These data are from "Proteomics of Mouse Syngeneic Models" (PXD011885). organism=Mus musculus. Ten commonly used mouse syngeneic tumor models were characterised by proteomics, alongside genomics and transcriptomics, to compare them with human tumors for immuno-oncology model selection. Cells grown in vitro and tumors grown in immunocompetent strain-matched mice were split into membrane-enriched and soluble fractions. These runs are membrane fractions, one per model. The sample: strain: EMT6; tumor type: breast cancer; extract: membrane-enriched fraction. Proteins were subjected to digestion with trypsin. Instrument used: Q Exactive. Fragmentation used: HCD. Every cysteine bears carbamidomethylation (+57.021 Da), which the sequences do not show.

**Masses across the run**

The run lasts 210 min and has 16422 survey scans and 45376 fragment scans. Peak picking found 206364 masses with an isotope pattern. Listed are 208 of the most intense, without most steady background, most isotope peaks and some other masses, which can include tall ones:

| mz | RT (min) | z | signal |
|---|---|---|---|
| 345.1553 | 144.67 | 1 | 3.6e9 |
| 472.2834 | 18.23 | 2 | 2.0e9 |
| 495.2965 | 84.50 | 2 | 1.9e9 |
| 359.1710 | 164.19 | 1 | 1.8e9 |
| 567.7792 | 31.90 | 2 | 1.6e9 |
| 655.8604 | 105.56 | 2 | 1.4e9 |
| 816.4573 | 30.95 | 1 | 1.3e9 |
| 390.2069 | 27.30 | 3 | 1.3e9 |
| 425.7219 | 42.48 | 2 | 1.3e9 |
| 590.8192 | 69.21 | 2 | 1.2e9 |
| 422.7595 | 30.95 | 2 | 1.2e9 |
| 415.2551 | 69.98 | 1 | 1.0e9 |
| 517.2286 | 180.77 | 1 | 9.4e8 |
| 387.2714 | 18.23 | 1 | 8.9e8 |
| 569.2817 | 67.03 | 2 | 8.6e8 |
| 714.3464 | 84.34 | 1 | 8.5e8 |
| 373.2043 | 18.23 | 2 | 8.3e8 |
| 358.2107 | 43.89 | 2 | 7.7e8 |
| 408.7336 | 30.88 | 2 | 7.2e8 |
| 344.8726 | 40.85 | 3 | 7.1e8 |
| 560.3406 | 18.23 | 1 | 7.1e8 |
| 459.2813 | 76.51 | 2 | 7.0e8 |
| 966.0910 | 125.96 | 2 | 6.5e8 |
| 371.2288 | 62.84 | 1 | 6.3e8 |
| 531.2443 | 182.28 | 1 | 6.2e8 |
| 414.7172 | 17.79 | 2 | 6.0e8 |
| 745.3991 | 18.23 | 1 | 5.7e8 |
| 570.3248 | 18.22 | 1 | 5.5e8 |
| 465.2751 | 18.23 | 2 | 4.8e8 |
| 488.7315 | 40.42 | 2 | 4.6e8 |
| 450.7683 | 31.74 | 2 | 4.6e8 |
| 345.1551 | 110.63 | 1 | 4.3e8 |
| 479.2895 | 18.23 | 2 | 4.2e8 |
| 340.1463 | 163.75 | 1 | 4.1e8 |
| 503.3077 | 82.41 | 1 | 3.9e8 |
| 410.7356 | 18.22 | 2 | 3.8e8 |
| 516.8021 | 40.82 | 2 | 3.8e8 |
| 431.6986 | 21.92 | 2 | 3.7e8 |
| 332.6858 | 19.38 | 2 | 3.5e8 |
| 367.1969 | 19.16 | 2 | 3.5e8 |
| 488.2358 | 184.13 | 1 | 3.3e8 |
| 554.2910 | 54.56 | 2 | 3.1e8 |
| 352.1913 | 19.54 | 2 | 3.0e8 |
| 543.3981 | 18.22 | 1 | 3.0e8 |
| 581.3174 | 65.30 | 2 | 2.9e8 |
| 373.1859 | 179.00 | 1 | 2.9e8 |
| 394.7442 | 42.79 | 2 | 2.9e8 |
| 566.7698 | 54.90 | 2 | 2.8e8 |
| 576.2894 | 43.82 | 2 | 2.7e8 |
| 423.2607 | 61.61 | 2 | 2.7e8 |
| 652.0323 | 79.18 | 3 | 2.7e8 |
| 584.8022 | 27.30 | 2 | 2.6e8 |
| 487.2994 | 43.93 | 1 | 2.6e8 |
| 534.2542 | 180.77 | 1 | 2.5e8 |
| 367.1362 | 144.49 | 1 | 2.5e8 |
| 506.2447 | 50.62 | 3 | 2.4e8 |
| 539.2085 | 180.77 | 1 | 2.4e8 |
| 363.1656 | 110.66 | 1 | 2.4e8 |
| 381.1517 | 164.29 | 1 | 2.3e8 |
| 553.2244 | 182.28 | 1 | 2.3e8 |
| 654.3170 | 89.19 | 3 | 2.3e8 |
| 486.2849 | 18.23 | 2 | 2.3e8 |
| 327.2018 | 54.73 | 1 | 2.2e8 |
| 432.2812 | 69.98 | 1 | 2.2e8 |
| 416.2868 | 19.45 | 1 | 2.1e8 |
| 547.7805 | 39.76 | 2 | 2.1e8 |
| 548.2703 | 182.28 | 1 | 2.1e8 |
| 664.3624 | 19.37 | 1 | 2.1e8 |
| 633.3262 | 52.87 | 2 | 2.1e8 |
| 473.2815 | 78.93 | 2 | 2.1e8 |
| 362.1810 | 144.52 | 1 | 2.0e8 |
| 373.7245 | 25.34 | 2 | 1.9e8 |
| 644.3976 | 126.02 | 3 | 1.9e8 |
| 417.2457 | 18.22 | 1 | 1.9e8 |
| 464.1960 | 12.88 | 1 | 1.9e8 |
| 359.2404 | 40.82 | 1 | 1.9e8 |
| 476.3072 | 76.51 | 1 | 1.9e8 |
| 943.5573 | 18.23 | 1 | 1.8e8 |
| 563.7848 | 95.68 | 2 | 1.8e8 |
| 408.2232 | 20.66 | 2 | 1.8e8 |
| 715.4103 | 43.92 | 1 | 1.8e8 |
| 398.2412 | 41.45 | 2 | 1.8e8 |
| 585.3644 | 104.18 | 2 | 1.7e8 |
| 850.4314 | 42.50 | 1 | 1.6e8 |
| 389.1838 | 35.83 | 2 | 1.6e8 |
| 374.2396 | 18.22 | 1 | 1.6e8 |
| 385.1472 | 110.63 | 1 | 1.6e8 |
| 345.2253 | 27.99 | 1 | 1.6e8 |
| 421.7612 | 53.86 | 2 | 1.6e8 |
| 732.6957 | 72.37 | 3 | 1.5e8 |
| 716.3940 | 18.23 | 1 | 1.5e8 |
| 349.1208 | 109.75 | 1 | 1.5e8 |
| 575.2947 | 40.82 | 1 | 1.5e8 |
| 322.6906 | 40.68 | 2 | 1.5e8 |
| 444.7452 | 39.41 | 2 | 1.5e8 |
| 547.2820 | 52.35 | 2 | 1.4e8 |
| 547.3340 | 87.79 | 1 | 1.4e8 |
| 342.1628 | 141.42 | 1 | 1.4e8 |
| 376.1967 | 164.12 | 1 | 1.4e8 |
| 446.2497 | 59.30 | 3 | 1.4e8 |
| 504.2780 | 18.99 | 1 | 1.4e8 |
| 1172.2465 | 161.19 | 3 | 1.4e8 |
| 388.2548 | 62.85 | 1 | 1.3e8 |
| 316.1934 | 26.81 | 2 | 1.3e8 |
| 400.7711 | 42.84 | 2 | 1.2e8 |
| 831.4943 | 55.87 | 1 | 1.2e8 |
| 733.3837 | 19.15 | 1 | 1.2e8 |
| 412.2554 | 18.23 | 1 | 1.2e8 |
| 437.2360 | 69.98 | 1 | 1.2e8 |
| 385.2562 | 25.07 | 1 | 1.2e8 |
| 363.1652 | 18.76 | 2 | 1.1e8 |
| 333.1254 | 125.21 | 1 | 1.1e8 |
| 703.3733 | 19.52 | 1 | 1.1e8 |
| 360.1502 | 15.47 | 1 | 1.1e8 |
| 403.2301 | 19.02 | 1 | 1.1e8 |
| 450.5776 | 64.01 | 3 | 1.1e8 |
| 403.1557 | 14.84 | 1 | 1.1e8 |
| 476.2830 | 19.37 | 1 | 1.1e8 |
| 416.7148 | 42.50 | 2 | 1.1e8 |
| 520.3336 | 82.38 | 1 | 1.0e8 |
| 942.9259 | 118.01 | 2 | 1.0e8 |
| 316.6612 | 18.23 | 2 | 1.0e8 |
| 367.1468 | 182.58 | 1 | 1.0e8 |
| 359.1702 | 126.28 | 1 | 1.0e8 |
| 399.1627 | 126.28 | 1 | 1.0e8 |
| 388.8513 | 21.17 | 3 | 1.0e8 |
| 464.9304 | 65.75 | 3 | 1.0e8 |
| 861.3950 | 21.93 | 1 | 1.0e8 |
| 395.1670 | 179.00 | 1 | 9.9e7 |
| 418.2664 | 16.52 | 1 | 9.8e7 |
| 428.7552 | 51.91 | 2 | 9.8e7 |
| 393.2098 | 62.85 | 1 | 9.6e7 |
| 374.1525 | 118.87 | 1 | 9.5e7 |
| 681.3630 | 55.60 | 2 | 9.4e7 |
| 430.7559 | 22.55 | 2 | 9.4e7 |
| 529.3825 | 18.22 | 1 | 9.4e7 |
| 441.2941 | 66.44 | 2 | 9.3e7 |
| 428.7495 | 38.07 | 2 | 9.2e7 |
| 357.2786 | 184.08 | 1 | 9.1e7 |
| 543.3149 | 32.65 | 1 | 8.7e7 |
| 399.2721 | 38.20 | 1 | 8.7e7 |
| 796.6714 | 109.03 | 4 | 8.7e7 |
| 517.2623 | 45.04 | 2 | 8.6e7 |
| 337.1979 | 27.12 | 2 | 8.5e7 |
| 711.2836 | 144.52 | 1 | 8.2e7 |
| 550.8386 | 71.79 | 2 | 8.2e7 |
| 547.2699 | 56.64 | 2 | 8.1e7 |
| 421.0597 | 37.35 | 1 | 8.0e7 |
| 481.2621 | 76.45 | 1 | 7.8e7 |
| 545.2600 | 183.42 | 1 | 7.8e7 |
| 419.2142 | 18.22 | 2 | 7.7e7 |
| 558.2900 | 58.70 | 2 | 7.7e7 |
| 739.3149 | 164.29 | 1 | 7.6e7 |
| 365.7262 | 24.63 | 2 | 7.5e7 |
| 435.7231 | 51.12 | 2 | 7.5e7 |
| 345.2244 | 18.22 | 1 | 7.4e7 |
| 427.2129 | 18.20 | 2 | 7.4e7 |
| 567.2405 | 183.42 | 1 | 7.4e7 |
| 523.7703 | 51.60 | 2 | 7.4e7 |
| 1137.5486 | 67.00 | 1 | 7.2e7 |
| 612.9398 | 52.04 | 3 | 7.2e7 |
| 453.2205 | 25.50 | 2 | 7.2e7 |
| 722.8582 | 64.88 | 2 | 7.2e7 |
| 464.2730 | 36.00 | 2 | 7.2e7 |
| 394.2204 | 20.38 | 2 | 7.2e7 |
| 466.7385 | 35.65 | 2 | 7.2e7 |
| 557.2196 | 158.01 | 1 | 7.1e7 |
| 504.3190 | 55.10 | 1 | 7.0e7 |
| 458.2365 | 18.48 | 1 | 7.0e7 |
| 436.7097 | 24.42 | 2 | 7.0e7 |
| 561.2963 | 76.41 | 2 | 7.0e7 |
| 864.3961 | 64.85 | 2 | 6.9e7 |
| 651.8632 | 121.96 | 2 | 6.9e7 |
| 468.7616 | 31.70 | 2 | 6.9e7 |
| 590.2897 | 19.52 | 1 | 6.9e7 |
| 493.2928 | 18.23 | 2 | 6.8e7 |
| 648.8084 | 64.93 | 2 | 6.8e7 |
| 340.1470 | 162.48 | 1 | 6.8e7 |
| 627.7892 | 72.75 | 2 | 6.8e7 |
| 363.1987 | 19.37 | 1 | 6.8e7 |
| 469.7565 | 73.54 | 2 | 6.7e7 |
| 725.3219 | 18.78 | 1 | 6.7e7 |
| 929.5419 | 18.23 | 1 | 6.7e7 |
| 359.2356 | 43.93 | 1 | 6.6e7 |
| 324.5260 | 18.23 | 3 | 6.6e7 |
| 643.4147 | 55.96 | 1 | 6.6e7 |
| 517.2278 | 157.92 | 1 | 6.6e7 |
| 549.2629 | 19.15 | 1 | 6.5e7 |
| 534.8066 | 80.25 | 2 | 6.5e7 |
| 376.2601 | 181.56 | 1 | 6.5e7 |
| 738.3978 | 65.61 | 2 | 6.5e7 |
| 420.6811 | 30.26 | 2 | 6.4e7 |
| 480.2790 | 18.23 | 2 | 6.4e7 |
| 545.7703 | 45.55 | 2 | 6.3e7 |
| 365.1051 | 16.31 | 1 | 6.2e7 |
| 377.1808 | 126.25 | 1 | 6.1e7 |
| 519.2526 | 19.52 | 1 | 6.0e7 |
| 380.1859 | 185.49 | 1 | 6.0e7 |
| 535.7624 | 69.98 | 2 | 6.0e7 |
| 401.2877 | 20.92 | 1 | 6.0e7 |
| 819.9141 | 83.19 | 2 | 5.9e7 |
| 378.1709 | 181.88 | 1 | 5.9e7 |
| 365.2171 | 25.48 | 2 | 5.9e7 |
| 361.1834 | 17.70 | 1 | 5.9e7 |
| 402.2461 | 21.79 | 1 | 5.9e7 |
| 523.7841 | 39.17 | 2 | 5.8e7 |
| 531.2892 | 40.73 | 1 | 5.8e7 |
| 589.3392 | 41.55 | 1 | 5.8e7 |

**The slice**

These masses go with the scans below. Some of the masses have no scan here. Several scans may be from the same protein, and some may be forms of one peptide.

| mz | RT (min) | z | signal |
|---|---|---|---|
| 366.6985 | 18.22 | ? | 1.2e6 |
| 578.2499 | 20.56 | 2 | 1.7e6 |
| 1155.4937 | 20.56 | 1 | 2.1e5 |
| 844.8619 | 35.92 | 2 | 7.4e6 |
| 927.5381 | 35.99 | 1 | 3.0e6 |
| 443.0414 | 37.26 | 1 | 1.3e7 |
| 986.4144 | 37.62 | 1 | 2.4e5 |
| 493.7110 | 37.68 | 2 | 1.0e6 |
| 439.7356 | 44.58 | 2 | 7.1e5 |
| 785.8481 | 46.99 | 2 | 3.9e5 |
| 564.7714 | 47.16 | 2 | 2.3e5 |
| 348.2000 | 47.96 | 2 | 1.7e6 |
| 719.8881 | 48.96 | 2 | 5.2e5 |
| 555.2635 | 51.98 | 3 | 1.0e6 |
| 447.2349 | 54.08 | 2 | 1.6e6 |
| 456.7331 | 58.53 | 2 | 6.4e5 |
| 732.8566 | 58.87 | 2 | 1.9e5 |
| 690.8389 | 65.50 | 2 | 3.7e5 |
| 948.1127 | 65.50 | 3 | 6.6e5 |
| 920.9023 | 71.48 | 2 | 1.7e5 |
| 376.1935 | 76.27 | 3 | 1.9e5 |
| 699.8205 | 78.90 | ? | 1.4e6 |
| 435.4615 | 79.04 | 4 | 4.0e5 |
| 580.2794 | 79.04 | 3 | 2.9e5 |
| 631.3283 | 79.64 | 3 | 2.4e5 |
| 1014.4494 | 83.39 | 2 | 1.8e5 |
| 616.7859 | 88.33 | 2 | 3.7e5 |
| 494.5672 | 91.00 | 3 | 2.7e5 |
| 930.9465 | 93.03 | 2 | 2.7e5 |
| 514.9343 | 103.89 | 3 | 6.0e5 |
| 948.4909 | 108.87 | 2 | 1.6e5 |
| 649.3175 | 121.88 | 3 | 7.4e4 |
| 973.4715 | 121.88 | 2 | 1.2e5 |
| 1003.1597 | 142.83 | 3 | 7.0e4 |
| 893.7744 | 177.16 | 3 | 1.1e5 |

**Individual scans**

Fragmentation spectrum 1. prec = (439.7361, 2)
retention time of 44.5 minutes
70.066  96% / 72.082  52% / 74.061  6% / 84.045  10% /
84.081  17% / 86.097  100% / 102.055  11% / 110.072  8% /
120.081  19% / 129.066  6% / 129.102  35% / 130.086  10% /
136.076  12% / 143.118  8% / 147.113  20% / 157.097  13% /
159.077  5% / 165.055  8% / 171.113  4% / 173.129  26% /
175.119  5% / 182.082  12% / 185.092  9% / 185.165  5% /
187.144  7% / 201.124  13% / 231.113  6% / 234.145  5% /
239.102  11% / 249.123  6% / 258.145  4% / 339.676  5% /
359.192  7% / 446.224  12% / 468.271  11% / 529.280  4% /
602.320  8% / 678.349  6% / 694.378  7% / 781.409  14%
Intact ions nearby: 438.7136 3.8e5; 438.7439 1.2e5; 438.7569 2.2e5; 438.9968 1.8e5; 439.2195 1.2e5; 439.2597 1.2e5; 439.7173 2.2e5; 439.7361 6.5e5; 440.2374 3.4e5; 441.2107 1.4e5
Peak annotations:
| m/z | ion |
|---|---|
| 147.113 | y1+ +K |
| 694.378 | y6+ |
| 781.409 | y7+ +S |
| 185.092 | b2+ +PS |
| 129.102 | y1-H2O+ |
| 130.086 | y1-NH3+ |
| 157.097 | a2+ |
| 159.077 | int. AS |
| 70.066 | Imm-P |
| 84.045 | Imm-E-H2O |
| 84.081 | Imm-K-NH3 |
| 86.097 | Imm-L/I |
| 102.055 | Imm-E |
| 120.081 | Imm-F |
Likeliest peptide: PSEASFLK [0.50] or something else [0.50]

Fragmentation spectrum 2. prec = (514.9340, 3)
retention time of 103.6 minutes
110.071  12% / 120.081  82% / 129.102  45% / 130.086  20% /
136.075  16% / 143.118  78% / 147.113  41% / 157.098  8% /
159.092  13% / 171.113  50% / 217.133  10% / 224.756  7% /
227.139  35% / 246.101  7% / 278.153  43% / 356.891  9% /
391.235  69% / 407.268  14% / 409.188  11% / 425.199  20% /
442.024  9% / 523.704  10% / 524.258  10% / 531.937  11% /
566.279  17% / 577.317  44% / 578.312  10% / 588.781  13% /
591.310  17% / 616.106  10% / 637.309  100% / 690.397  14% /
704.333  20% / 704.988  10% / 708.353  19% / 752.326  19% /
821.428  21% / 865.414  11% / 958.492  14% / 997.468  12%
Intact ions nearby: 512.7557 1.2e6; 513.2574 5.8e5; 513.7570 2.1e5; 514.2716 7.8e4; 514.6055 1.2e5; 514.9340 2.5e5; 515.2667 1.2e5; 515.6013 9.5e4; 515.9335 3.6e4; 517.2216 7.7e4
Peak annotations:
| m/z | ion |
|---|---|
| 147.113 | y1+ +K |
| 278.153 | y2+ +M |
| 409.188 | y3+ +M |
| 637.309 | y5+ +DI |
| 708.353 | y6+ +A |
| 821.428 | y7+ +L |
| 958.492 | y8+ +H |
| 588.781 | y10++ +SM |
| 171.113 | b2+ +GL |
| 129.102 | y1-H2O+ |
| 130.086 | y1-NH3+ |
| 143.118 | a2+ |
| 566.279 | int. PSMHL |
| 110.071 | Imm-H |
Likeliest peptide: GLVPSMHLADIMMK [0.99]
Protein: Protein RRP5 homolog (Pdcd11, Q6NS46)

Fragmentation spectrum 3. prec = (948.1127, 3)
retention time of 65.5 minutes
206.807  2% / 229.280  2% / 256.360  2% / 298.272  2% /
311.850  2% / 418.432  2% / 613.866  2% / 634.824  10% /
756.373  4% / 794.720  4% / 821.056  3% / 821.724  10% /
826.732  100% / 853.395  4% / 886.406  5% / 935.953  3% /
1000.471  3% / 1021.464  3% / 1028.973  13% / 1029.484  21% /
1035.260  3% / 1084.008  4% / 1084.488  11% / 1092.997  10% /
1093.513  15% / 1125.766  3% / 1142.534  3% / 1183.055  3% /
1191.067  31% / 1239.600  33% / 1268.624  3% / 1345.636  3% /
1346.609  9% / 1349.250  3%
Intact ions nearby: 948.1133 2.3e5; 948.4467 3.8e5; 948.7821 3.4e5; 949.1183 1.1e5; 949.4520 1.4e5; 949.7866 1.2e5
Peak annotations:
| m/z | ion |
|---|---|
| 1268.624 | y12+ |
| 634.824 | y12++ |
| 756.373 | y15++ +GAD |
| 886.406 | y17++ +ME |
| 935.953 | y18++ +V |
| 1000.471 | y19++ +E |
| 1028.973 | y20++ +G |
| 1092.997 | y21++ +Q |
| 1142.534 | y22++ +V |
| 1191.067 | y23++ +P |
| 1239.600 | y24++ +P |
| 826.732 | y24+++ |
| 1084.008 | y21-H2O++ |
| 1084.488 | y21-NH3++ |
| 1029.484 | y20++ isotope |
Likeliest peptide: YSNPPVQGEVMEGADNQGAGEQGRPVR [0.90]
Protein: Y-box-binding protein 1 (Ybx1, P62960)

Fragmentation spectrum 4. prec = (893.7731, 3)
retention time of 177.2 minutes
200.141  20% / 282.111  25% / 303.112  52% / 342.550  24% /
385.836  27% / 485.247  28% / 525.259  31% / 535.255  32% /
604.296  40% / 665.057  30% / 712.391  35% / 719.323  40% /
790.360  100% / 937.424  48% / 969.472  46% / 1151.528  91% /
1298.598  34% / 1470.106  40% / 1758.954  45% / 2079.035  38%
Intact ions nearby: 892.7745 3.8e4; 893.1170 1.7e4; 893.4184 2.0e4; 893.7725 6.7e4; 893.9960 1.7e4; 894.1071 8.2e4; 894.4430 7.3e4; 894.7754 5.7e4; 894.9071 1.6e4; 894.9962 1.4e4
Peak annotations:
| m/z | ion |
|---|---|
| 604.296 | y6+ |
| 719.323 | y7+ +D |
| 790.360 | y8+ +A |
| 937.424 | y9+ +F |
| 1151.528 | y11+ +DV |
| 1298.598 | y12+ +F |
| 712.391 | b7+ |
| 282.111 | b3-H2O+ |
Likeliest peptide: DPSLVVTGEALDALFDVFADGEAAEK [0.90]
Protein: HEAT repeat-containing protein 3 (Heatr3, Q8BQM4)

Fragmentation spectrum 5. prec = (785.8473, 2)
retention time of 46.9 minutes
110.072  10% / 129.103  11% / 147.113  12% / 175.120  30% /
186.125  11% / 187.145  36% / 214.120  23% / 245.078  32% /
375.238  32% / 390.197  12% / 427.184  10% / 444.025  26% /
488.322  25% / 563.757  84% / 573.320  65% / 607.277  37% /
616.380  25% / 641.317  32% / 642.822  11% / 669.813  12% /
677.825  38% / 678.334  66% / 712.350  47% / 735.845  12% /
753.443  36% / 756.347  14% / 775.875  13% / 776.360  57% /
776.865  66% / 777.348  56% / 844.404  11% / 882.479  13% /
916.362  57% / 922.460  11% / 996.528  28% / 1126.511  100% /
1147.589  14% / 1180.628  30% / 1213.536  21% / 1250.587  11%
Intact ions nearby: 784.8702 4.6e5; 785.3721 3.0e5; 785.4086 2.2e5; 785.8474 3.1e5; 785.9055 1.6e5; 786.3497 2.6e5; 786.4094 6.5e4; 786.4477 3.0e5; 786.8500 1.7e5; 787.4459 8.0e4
Peak annotations:
| m/z | ion |
|---|---|
| 175.120 | y1+ +R |
| 641.317 | y5+ |
| 756.347 | y6+ +D |
| 916.362 | y7+ +C |
| 1126.511 | y9+ +PI |
| 563.757 | y9++ |
| 1213.536 | y10+ +S |
| 607.277 | y10++ |
| 245.078 | b2+ +ED |
| 427.184 | b4-H2O+ |
| 777.348 | precursor-NH3++ |
| 110.072 | Imm-H |
Likeliest peptide: EDLSPICDHSQNR [0.90]
Protein: Tyrosine-protein phosphatase non-receptor type 2 (Ptpn2, Q06180)
Probable co-eluting peptide: VDNDENEHQLSLR, charge 2, m/z 784.87; its peaks: y3+ 375.238, y4+ 488.322, y5+ 616.380, y6+ 753.443, y7+ 882.479, y8+ 996.528

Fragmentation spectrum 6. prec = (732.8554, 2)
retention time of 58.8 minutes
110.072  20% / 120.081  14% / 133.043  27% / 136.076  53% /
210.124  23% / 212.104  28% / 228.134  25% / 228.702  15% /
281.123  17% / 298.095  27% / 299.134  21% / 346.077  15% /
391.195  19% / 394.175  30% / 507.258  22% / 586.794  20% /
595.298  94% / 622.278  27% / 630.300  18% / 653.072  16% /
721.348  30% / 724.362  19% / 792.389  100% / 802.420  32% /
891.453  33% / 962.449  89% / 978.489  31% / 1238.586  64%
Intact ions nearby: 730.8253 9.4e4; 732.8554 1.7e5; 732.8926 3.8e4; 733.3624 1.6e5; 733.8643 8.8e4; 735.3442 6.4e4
Peak annotations:
| m/z | ion |
|---|---|
| 394.175 | y3+ +CSK |
| 507.258 | y4+ +I |
| 622.278 | y5+ +D |
| 721.348 | y6+ +V |
| 792.389 | y7+ +A |
| 891.453 | y8+ +V |
| 978.489 | y9+ +S |
| 595.298 | y11++ +PN |
| 586.794 | y11-NH3++ |
| 630.300 | y12-NH3++ |
| 212.104 | int. PN |
| 281.123 | int. SPN-H2O |
| 299.134 | int. SPN |
| 133.043 | Imm-C(cam) |
Likeliest peptide: TSSPNSVAVDICSK [0.99]
Protein: HEAT repeat-containing protein 3 (Heatr3, Q8BQM4)

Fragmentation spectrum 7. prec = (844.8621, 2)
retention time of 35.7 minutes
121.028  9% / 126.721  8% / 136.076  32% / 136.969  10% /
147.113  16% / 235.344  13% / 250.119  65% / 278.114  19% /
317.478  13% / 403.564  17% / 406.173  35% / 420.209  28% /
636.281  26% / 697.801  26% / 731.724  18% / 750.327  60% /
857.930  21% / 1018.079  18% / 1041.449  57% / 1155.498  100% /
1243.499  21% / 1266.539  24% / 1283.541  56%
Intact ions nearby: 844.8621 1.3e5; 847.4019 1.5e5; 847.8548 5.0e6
Peak annotations:
| m/z | ion |
|---|---|
| 147.113 | y1+ +K |
| 420.209 | y4+ +SGE |
| 636.281 | y6+ +SE |
| 750.327 | y7+ +N |
| 1041.449 | y9+ +YQ |
| 1155.498 | y10+ +N |
| 1283.541 | y11+ +Q |
| 278.114 | b2+ +NY |
| 406.173 | b3+ +Q |
| 697.801 | y12-NH3++ |
| 250.119 | a2+ |
| 136.076 | Imm-Y |
Likeliest peptide: NYQQNYQNSESGEK [0.99]
Protein: Y-box-binding protein 1 (Ybx1, P62960)

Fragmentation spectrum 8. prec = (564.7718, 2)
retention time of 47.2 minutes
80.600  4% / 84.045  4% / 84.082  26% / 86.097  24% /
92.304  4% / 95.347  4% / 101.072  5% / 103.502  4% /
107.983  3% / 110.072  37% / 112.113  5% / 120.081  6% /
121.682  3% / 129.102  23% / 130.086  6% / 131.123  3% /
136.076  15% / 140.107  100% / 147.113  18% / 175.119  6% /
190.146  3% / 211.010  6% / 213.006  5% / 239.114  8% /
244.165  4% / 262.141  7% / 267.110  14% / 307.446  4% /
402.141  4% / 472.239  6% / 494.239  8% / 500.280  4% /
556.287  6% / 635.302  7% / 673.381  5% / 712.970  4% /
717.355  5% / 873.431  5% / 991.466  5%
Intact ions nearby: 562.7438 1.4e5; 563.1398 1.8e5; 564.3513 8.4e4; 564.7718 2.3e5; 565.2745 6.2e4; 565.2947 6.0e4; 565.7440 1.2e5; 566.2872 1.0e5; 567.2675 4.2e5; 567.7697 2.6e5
Peak annotations:
| m/z | ion |
|---|---|
| 147.113 | y1+ +K |
| 262.141 | y2+ +D |
| 635.302 | y5+ +PFE |
| 991.466 | y8+ +ENI |
| 267.110 | b2+ +HE |
| 494.239 | b4+ +NI |
| 129.102 | y1-H2O+ |
| 130.086 | y1-NH3+ |
| 239.114 | a2+ |
| 84.045 | Imm-E-H2O |
| 84.082 | Imm-K-NH3 |
| 86.097 | Imm-L/I |
| 110.072 | Imm-H |
| 120.081 | Imm-F |
Likeliest peptide: HENIPFEDK [0.99]
Protein: N-acetylneuraminate (7)9-O-acetyltransferase (Casd1, Q7TN73)

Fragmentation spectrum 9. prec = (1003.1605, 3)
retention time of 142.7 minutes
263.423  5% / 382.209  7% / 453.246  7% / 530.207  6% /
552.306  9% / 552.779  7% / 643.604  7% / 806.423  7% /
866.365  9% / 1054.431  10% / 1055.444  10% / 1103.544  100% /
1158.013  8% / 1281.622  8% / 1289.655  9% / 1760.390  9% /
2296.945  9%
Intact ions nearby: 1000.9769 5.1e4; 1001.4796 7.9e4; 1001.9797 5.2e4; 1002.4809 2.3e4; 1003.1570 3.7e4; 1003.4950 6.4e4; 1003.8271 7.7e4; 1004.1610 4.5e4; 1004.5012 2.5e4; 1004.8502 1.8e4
Peak annotations:
| m/z | ion |
|---|---|
| 806.423 | y6+ |
| 1103.544 | y9+ +PAE |
| 1289.655 | y11+ +SV |
| 866.365 | b7+ |
| 1054.431 | b9+ +GM |
| 382.209 | int. PVAN |
| 453.246 | int. PVANA |
Likeliest peptide: EMAEEYLGMPVANAVISVPAEFDLQQR [0.60] or something else [0.40]
Protein: Heat shock 70 kDa protein 13 (Hspa13, Q8BM72), if the peptide is right

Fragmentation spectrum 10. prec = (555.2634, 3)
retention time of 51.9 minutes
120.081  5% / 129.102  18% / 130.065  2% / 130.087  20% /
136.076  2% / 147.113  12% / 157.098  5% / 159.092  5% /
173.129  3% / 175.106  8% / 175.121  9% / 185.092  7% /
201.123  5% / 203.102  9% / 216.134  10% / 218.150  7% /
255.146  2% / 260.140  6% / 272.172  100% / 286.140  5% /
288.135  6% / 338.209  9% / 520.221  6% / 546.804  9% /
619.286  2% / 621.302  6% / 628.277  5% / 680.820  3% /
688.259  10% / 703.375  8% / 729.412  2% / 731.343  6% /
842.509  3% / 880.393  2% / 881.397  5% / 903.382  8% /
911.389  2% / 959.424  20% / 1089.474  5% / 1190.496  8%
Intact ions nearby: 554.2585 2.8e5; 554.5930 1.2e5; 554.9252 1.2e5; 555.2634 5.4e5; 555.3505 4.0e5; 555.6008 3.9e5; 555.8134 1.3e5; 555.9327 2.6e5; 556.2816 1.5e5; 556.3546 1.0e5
Peak annotations:
| m/z | ion |
|---|---|
| 175.121 | y1+ +R |
| 272.172 | y2+ +P |
| 959.424 | y8+ |
| 680.820 | y11++ +WSK |
| 731.343 | y12++ +T |
| 203.102 | b2+ +TT |
| 255.146 | y2-NH3+ |
| 185.092 | b2-H2O+ |
| 286.140 | b3-H2O+ |
| 175.106 | a2+ |
| 216.134 | int. SK |
| 260.140 | int. TW-CO |
| 288.135 | int. TW |
| 688.259 | int. PTMQDD |
| 159.092 | Imm-W |
Likeliest peptide: TTTWSKPTMQDDPR [0.90]
Protein: E3 ubiquitin-protein ligase NEDD4 (Nedd4, P46935)

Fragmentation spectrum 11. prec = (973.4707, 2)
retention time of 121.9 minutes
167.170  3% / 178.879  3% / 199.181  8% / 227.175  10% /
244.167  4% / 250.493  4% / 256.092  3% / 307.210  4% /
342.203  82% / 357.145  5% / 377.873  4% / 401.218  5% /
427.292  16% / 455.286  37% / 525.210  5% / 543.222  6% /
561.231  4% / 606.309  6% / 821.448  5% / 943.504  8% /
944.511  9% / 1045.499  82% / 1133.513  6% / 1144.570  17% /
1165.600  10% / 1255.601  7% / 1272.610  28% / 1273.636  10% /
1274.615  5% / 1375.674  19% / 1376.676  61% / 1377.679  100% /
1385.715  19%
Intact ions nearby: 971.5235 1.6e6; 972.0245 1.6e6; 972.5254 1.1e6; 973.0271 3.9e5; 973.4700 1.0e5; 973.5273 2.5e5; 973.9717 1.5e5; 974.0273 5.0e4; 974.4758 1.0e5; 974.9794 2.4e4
Peak annotations:
| m/z | ion |
|---|---|
| 1045.499 | y9+ |
| 1144.570 | y10+ +V |
| 1272.610 | y11+ +Q |
| 1385.715 | y12+ +I |
| 561.231 | b5+ |
| 1255.601 | y11-NH3+ |
| 256.092 | b3-H2O+ |
| 357.145 | b4-H2O+ |
| 543.222 | b5-H2O+ |
| 401.218 | int. TWI |
Likeliest peptide: DASTWIQVPLEDTMSPR [0.90]
Protein: Interleukin-6 receptor subunit beta (Il6st, Q00560)

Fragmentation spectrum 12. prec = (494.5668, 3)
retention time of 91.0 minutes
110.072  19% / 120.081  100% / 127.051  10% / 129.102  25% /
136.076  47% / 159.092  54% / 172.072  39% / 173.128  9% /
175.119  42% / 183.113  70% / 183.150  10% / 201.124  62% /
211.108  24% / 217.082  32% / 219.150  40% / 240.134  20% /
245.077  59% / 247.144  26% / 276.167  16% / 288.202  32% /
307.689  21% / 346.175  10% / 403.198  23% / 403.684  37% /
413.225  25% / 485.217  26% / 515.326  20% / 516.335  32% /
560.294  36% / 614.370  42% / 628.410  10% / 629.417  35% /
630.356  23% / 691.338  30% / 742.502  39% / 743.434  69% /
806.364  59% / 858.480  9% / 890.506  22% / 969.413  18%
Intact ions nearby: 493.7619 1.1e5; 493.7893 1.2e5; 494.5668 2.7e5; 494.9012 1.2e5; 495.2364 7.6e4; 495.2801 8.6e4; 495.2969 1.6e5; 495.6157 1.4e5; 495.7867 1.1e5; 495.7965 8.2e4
Peak annotations:
| m/z | ion |
|---|---|
| 175.119 | y1+ +R |
| 276.167 | y2+ +T |
| 413.225 | y3+ +H |
| 560.294 | y4+ +F |
| 691.338 | y5+ +M |
| 346.175 | y5++ |
| 806.364 | y6+ +D |
| 403.684 | y6++ |
| 485.217 | y7++ +Y |
| 211.108 | b2-H2O+ |
| 201.124 | a2+ |
| 172.072 | int. GN |
| 110.072 | Imm-H |
| 120.081 | Imm-F |
| 136.076 | Imm-Y |
Likeliest peptide: EVGNLYDMFHTR [0.99]
Protein: Deoxynucleoside triphosphate triphosphohydrolase SAMHD1 (Samhd1, Q60710)

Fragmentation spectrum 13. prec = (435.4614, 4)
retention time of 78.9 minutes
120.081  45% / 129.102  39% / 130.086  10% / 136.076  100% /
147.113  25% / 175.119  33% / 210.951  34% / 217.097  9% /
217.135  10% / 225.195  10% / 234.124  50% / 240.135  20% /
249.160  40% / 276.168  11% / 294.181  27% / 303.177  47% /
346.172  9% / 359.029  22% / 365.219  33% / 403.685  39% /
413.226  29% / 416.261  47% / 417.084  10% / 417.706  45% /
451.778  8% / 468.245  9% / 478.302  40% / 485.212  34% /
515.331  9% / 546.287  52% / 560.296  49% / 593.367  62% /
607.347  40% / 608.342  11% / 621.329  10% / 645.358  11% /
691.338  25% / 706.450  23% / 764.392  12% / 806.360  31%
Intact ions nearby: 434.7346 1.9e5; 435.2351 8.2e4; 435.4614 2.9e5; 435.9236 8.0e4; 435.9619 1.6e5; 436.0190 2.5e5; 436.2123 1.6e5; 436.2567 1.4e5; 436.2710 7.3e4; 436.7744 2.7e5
Against scan 12, the neutral mass is about 257.14 Da heavier. Recurring here: that scan's y2+, y3+, y4+, y5+, y5++, y6+, y6++ and y7++.
Peak annotations:
| m/z | ion |
|---|---|
| 175.119 | y1+ +R |
| 276.168 | y2+ +T |
| 413.226 | y3+ +H |
| 560.296 | y4+ +F |
| 691.338 | y5+ +M |
| 346.172 | y5++ |
| 806.360 | y6+ +D |
| 403.685 | y6++ |
| 485.212 | y7++ +Y |
| 240.135 | b2-H2O+ |
| 468.245 | b4-H2O+ |
| 120.081 | Imm-F |
| 136.076 | Imm-Y |
Likeliest peptide: EKEVGNLYDMFHTR [0.99]
Protein: Deoxynucleoside triphosphate triphosphohydrolase SAMHD1 (Samhd1, Q60710)

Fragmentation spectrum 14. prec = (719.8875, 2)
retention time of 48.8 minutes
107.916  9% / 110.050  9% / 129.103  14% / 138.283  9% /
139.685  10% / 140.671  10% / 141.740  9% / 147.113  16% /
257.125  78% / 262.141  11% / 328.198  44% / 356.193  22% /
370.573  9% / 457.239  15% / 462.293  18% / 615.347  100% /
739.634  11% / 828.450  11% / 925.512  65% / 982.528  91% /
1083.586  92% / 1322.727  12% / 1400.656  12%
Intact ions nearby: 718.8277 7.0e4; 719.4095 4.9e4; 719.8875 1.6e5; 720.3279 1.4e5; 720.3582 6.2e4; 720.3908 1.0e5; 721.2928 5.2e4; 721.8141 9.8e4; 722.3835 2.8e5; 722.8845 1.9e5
Peak annotations:
| m/z | ion |
|---|---|
| 147.113 | y1+ +K |
| 615.347 | y6+ |
| 828.450 | y9+ +GGV |
| 925.512 | y10+ +P |
| 982.528 | y11+ +G |
| 1083.586 | y12+ +T |
| 257.125 | b3+ +AAN |
| 356.193 | b4+ +V |
| 457.239 | b5+ +T |
| 129.103 | y1-H2O+ |
| 328.198 | a4+ |
Likeliest peptide: AANVTGPGGVPVQGSK [0.90]
Protein: Y-box-binding protein 1 (Ybx1, P62960)

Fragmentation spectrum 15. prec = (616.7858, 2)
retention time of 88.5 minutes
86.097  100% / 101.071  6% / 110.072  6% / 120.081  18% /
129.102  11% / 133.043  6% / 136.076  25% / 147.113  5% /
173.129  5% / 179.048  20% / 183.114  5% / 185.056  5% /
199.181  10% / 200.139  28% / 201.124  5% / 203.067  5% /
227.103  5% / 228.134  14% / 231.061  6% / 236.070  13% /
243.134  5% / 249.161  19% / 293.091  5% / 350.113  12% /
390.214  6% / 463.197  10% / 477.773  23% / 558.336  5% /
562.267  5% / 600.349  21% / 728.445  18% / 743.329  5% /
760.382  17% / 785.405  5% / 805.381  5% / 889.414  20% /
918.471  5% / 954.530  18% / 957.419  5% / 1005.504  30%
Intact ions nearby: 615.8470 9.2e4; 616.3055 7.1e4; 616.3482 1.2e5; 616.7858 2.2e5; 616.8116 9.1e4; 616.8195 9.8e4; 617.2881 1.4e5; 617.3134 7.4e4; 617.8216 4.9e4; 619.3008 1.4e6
Peak annotations:
| m/z | ion |
|---|---|
| 147.113 | y1+ +K |
| 390.214 | y3+ +GW |
| 600.349 | y5+ +PL |
| 760.382 | y6+ +C |
| 231.061 | b2+ +DD |
| 129.102 | y1-H2O+ |
| 203.067 | a2+ |
| 86.097 | Imm-L/I |
| 133.043 | Imm-C(cam) |
Likeliest peptide: DDIECPLGWK [0.99]
Protein: Dysferlin (Dysf, Q9ESD7)

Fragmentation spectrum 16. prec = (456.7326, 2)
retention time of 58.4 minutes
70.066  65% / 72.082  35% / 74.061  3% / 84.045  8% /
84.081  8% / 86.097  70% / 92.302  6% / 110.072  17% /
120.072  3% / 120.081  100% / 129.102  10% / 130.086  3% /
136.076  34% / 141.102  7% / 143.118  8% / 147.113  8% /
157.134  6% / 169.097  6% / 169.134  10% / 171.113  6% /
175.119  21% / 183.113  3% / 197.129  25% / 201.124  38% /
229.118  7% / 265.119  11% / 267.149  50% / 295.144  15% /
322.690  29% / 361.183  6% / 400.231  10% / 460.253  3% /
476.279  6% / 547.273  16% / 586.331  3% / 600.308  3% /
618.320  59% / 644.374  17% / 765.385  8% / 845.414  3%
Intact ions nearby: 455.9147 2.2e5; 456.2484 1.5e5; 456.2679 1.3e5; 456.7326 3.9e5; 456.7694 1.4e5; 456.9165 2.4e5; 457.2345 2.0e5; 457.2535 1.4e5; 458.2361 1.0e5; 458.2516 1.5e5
Peak annotations:
| m/z | ion |
|---|---|
| 175.119 | y1+ +R |
| 361.183 | y3+ +GE |
| 460.253 | y4+ +V |
| 618.320 | y6+ +AS |
| 765.385 | y7+ +F |
| 295.144 | b2+ +FF |
| 600.308 | y6-H2O+ |
| 267.149 | a2+ |
| 72.082 | Imm-V |
| 84.045 | Imm-E-H2O |
| 120.081 | Imm-F |
Likeliest peptide: FFASVGER [0.99]
Protein: Dysferlin (Dysf, Q9ESD7)

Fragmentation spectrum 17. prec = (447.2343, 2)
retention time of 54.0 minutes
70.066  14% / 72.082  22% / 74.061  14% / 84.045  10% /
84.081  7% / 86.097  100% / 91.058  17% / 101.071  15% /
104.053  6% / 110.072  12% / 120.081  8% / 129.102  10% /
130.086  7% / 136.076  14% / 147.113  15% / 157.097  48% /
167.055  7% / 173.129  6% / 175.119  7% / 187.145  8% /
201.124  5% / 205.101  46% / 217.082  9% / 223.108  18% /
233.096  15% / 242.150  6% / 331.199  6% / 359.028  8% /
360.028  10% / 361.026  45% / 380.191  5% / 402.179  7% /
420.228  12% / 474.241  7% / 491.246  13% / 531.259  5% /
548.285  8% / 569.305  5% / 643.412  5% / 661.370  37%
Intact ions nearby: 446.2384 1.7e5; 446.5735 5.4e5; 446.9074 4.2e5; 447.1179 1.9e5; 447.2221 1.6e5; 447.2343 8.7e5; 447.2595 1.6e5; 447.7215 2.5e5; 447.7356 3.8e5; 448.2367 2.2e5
Peak annotations:
| m/z | ion |
|---|---|
| 147.113 | y1+ +K |
| 420.228 | y3+ +CL |
| 548.285 | y4+ +Q |
| 661.370 | y5+ +L |
| 233.096 | b2+ +TM |
| 474.241 | b4+ +LQ |
| 129.102 | y1-H2O+ |
| 130.086 | y1-NH3+ |
| 531.259 | y4-NH3+ |
| 74.061 | a1+ |
| 205.101 | a2+ |
| 242.150 | int. LQ |
| 402.179 | int. LQC |
| 84.045 | Imm-Q-NH3 |
| 84.081 | Imm-K-NH3 |
| 86.097 | Imm-L/I |
| 101.071 | Imm-Q |
| 104.053 | Imm-M |
Likeliest peptide: TMLQCLK [0.99]
Protein: Golgi apparatus protein 1 (Glg1, Q61543)

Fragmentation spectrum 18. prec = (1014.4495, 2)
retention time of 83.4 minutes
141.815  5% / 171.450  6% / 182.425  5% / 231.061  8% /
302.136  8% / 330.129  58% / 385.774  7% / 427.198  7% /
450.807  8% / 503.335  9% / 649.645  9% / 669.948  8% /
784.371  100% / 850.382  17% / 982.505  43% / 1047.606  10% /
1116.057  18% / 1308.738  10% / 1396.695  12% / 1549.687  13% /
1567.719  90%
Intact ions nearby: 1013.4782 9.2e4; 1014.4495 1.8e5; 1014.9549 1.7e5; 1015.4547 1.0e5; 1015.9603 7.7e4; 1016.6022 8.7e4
Peak annotations:
| m/z | ion |
|---|---|
| 1567.719 | y13+ |
| 784.371 | y13++ |
| 231.061 | b2+ +DD |
| 330.129 | b3+ +V |
| 302.136 | a3+ |
Likeliest peptide: DDVMPGTYCEIDLDKEK [0.60] or something else [0.40]
Protein: Transmembrane 9 superfamily member 3 (Tm9sf3, Q9ET30), if the peptide is right

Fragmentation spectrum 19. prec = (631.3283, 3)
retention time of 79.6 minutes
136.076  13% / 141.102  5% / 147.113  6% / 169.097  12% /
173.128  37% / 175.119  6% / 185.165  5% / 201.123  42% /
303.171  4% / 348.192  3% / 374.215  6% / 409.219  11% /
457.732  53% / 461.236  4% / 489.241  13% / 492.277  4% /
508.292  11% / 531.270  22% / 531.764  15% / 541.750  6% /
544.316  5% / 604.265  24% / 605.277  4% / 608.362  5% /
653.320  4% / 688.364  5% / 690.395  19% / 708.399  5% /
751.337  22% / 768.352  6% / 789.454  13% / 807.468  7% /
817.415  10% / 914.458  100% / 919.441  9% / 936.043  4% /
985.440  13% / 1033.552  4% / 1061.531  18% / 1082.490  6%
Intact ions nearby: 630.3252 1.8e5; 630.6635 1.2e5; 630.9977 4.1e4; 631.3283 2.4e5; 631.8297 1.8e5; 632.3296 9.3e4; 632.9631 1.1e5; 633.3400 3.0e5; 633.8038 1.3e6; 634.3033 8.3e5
Peak annotations: none
Likeliest peptide: no reliable match

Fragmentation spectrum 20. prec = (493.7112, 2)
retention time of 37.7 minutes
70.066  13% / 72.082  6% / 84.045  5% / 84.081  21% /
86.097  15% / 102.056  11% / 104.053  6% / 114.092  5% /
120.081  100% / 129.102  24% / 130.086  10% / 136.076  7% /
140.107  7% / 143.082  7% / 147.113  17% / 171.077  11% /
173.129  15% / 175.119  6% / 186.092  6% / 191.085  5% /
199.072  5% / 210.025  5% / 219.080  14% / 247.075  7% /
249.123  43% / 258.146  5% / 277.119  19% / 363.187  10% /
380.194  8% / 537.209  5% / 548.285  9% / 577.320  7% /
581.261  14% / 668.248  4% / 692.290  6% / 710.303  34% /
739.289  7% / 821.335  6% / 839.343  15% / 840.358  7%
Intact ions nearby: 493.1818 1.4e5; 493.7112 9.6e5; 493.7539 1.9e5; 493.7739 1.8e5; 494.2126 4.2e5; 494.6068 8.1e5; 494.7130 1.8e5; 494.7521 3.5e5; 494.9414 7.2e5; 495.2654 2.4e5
Peak annotations:
| m/z | ion |
|---|---|
| 147.113 | y1+ +K |
| 363.187 | y3+ +SE |
| 581.261 | y5+ +SM |
| 710.303 | y6+ +E |
| 839.343 | y7+ +E |
| 277.119 | b2+ +FE |
| 129.102 | y1-H2O+ |
| 130.086 | y1-NH3+ |
| 258.146 | y2-H2O+ |
| 692.290 | y6-H2O+ |
| 821.335 | y7-H2O+ |
| 249.123 | a2+ |
| 191.085 | int. SM-CO |
| 219.080 | int. SM |
| 84.045 | Imm-E-H2O |
| 84.081 | Imm-K-NH3 |
| 102.056 | Imm-E |
| 104.053 | Imm-M |
| 120.081 | Imm-F |
Likeliest peptide: FEESMSEK [0.99]
Protein: Golgi apparatus protein 1 (Glg1, Q61543)

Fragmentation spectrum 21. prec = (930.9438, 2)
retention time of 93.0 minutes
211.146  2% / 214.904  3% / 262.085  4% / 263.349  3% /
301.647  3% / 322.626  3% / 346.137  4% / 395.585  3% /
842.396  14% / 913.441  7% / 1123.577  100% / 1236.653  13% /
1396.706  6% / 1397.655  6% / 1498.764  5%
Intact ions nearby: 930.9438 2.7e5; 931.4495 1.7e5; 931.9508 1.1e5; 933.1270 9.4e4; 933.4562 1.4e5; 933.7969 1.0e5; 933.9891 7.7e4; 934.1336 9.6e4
Peak annotations:
| m/z | ion |
|---|---|
| 842.396 | y7+ |
| 913.441 | y8+ +A |
| 1123.577 | y10+ +PL |
| 1236.653 | y11+ +L |
| 1396.706 | y12+ +C |
| 346.137 | b3-H2O+ |
| 211.146 | int. LP |
| 262.085 | int. TC |
Likeliest peptide: FDTTCLPLASTTQYSR [0.90]
Protein: Dysferlin (Dysf, Q9ESD7)

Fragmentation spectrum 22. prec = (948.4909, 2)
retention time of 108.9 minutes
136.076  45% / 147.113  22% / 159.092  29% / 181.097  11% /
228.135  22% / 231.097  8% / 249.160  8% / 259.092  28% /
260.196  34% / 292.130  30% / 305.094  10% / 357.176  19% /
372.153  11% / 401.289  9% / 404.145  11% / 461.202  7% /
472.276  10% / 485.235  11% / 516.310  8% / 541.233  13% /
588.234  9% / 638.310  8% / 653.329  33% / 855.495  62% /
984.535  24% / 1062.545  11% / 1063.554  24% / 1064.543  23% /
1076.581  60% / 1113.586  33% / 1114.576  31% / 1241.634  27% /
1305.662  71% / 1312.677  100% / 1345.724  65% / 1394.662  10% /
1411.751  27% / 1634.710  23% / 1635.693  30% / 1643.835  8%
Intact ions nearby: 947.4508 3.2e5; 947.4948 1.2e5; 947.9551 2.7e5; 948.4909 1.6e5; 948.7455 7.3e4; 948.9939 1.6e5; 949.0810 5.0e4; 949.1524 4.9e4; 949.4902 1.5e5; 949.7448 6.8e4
Peak annotations:
| m/z | ion |
|---|---|
| 401.289 | y3+ +LLR |
| 516.310 | y4+ +D |
| 855.495 | y7+ +PLE |
| 984.535 | y8+ +E |
| 1113.586 | y9+ +E |
| 1241.634 | y10+ +Q |
| 1312.677 | y11+ +A |
| 1411.751 | y12+ +V |
| 228.135 | b2+ +LN |
| 357.176 | b3+ +E |
| 485.235 | b4+ +Q |
| 638.310 | b6-NH3+ |
| 372.153 | int. NEQ |
Likeliest peptide: LNEQVAQEEPLEDLLR [0.99]
Protein: Protein RRP5 homolog (Pdcd11, Q6NS46)

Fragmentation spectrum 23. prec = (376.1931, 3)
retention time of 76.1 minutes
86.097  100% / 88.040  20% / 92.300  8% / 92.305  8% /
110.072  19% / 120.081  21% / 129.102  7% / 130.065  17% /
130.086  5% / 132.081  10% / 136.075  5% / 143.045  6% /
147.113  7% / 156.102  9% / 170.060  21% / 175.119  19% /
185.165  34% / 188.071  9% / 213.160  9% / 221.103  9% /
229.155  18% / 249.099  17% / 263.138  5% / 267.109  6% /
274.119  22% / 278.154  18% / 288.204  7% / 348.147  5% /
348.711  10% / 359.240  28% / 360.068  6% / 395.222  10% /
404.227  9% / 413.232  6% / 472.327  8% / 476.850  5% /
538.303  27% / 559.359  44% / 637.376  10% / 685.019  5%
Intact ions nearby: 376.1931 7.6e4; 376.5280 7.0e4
Peak annotations:
| m/z | ion |
|---|---|
| 175.119 | y1+ +R |
| 288.204 | y2+ +L |
| 359.240 | y3+ +A |
| 472.327 | y4+ +I |
| 559.359 | y5+ +S |
| 348.711 | y6++ +H |
| 413.232 | y7++ +E |
| 404.227 | y7-H2O++ |
| 88.040 | a1+ |
| 274.119 | a2+ |
| 249.099 | int. EH-H2O |
| 267.109 | int. EH |
| 86.097 | Imm-L/I |
| 110.072 | Imm-H |
Likeliest peptide: DWEHSIALR [0.99]
Protein: Scavenger receptor class A member 5 (Scara5, Q8K299)

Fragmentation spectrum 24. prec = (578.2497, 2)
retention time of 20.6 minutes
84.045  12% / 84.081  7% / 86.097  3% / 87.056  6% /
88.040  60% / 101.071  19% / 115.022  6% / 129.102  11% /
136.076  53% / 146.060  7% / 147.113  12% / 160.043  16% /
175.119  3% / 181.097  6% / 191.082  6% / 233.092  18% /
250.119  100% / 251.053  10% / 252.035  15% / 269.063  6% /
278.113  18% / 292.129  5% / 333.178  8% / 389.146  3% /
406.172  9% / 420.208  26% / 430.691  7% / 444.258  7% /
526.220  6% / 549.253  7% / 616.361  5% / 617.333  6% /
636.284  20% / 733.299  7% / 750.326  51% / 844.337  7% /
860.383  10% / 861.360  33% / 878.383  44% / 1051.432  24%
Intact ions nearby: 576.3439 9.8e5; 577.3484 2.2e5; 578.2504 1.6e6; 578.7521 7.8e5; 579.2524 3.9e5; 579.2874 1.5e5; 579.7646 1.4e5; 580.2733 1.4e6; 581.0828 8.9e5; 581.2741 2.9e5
Relative to scan 7, the neutral mass is about 533.22 Da lighter. Recurring here: that scan's b2+, b3+, y1+, y4+, y6+ and y7+.
Peak annotations:
| m/z | ion |
|---|---|
| 147.113 | y1+ +K |
| 333.178 | y3+ +GE |
| 420.208 | y4+ +S |
| 549.253 | y5+ +E |
| 636.284 | y6+ +S |
| 750.326 | y7+ +N |
| 878.383 | y8+ +Q |
| 278.113 | b2+ +NY |
| 406.172 | b3+ +Q |
| 129.102 | y1-H2O+ |
| 733.299 | y7-NH3+ |
| 861.360 | y8-NH3+ |
| 430.691 | y8-H2O++ |
| 389.146 | b3-NH3+ |
| 87.056 | a1+ |
| 250.119 | a2+ |
| 292.129 | int. YQ |
| 84.045 | Imm-E-H2O |
| 84.081 | Imm-K-NH3 |
| 101.071 | Imm-Q |
| 136.076 | Imm-Y |
Likeliest peptide: NYQNSESGEK [0.99]
Protein: Y-box-binding protein 1 (Ybx1, P62960)

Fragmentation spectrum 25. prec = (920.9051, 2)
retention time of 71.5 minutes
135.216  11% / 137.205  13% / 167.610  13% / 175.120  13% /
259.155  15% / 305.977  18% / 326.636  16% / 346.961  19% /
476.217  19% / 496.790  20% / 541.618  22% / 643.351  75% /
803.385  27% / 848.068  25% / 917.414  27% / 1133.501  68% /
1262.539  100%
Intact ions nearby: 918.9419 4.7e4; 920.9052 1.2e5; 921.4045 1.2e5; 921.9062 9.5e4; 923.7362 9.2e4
Peak annotations:
| m/z | ion |
|---|---|
| 175.120 | y1+ +R |
| 643.351 | y6+ |
| 803.385 | y7+ +C |
| 917.414 | y8+ +N |
| 1133.501 | y10+ +DT |
| 1262.539 | y11+ +E |
Likeliest peptide: ASFCLEDTNCPSGVQR [0.90]
Protein: Lysyl oxidase homolog 4 (Loxl4, Q924C6)

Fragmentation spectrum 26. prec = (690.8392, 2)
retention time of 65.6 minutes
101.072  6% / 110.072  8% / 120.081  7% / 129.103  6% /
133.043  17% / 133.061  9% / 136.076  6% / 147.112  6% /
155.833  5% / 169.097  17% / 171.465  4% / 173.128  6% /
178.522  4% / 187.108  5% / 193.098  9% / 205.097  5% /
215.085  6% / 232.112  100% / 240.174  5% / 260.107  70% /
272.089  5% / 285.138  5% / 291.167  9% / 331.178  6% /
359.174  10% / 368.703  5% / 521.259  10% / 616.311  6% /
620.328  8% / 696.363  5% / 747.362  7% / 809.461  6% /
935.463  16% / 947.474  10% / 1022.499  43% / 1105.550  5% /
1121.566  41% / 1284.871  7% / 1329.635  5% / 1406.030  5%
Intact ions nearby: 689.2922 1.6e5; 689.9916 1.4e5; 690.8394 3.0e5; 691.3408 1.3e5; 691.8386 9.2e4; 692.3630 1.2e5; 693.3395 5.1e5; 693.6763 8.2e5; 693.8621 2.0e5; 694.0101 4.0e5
Peak annotations:
| m/z | ion |
|---|---|
| 147.112 | y1+ +K |
| 291.167 | y3+ +SG |
| 521.259 | y5+ +TE |
| 620.328 | y6+ +V |
| 935.463 | y9+ +SLD |
| 1022.499 | y10+ +S |
| 1121.566 | y11+ +V |
| 260.107 | b2+ +CV |
| 359.174 | b3+ +V |
| 129.103 | y1-H2O+ |
| 187.108 | y2-NH3+ |
| 133.043 | a1+ |
| 232.112 | a2+ |
| 331.178 | a3+ |
Likeliest peptide: CVVSSLDVTESGK [0.99]
Protein: Protein RRP5 homolog (Pdcd11, Q6NS46)

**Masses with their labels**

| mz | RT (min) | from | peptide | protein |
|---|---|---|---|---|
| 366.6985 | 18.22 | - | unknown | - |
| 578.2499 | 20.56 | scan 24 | NYQNSESGEK | Ybx1 |
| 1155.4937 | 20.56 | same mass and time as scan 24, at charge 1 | NYQNSESGEK | Ybx1 |
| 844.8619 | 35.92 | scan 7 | NYQQNYQNSESGEK | Ybx1 |
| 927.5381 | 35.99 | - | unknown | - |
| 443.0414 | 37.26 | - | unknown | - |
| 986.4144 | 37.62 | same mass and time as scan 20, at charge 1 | FEESMSEK | Glg1 |
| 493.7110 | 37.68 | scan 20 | FEESMSEK | Glg1 |
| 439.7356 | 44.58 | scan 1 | PSEASFLK (uncertain) | - |
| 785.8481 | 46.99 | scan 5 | EDLSPICDHSQNR | Ptpn2 |
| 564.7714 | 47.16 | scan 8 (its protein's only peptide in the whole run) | HENIPFEDK | Casd1 (rests on one peptide) |
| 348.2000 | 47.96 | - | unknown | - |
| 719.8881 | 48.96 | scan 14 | AANVTGPGGVPVQGSK | Ybx1 |
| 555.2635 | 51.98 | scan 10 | TTTWSKPTMQDDPR | Nedd4 |
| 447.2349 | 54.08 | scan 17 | TMLQCLK | Glg1 |
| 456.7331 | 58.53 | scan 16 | FFASVGER | Dysf |
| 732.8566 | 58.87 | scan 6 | TSSPNSVAVDICSK | Heatr3 |
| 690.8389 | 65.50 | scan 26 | CVVSSLDVTESGK | Pdcd11 |
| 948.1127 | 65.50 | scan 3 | YSNPPVQGEVMEGADNQGAGEQGRPVR | Ybx1 |
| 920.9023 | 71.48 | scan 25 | ASFCLEDTNCPSGVQR | Loxl4 |
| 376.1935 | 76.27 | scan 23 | DWEHSIALR | Scara5 |
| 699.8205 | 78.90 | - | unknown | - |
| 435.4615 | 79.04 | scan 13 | EKEVGNLYDMFHTR | Samhd1 |
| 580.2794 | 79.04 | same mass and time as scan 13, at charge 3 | EKEVGNLYDMFHTR | Samhd1 |
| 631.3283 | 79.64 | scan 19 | unknown | - |
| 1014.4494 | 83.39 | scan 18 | DDVMPGTYCEIDLDKEK (uncertain) | Tm9sf3, if the peptide is right |
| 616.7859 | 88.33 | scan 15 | DDIECPLGWK | Dysf |
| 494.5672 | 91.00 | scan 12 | EVGNLYDMFHTR | Samhd1 |
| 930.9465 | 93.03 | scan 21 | FDTTCLPLASTTQYSR | Dysf |
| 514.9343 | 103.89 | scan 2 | GLVPSMHLADIMMK | Pdcd11 |
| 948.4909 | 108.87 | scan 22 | LNEQVAQEEPLEDLLR | Pdcd11 |
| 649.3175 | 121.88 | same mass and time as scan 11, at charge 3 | DASTWIQVPLEDTMSPR | Il6st |
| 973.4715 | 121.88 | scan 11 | DASTWIQVPLEDTMSPR | Il6st |
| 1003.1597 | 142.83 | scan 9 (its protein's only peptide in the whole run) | EMAEEYLGMPVANAVISVPAEFDLQQR (uncertain) | Hspa13, if the peptide is right (rests on one peptide) |
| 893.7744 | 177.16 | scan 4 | DPSLVVTGEALDALFDVFADGEAAEK | Heatr3 |

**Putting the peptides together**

- Scans 2, 22 and 26: 3 peptides of Protein RRP5 homolog (Pdcd11, Q6NS46). These scans cover residues 123-138, 151-163 and 478-491 of its 1862 residues.
- Scans 3, 7, 14 and 24: 4 peptides of Y-box-binding protein 1 (Ybx1, P62960). These scans cover residues 120-135, 155-168 and 206-232 of its 322 residues.
- Scans 4 and 6: 2 peptides of HEAT repeat-containing protein 3 (Heatr3, Q8BQM4). These scans cover residues 434-447 and 593-618 of its 679 residues.
- Scans 12 and 13: 2 peptides of Deoxynucleoside triphosphate triphosphohydrolase SAMHD1 (Samhd1, Q60710). These scans cover residues 396-409 of its 658 residues.
- Scans 15, 16 and 21: 3 peptides of Dysferlin (Dysf, Q9ESD7). These scans cover residues 626-641, 994-1003 and 1491-1498 of its 2090 residues.
- Scans 17 and 20: 2 peptides of Golgi apparatus protein 1 (Glg1, Q61543). These scans cover residues 339-346 and 895-901 of its 1175 residues.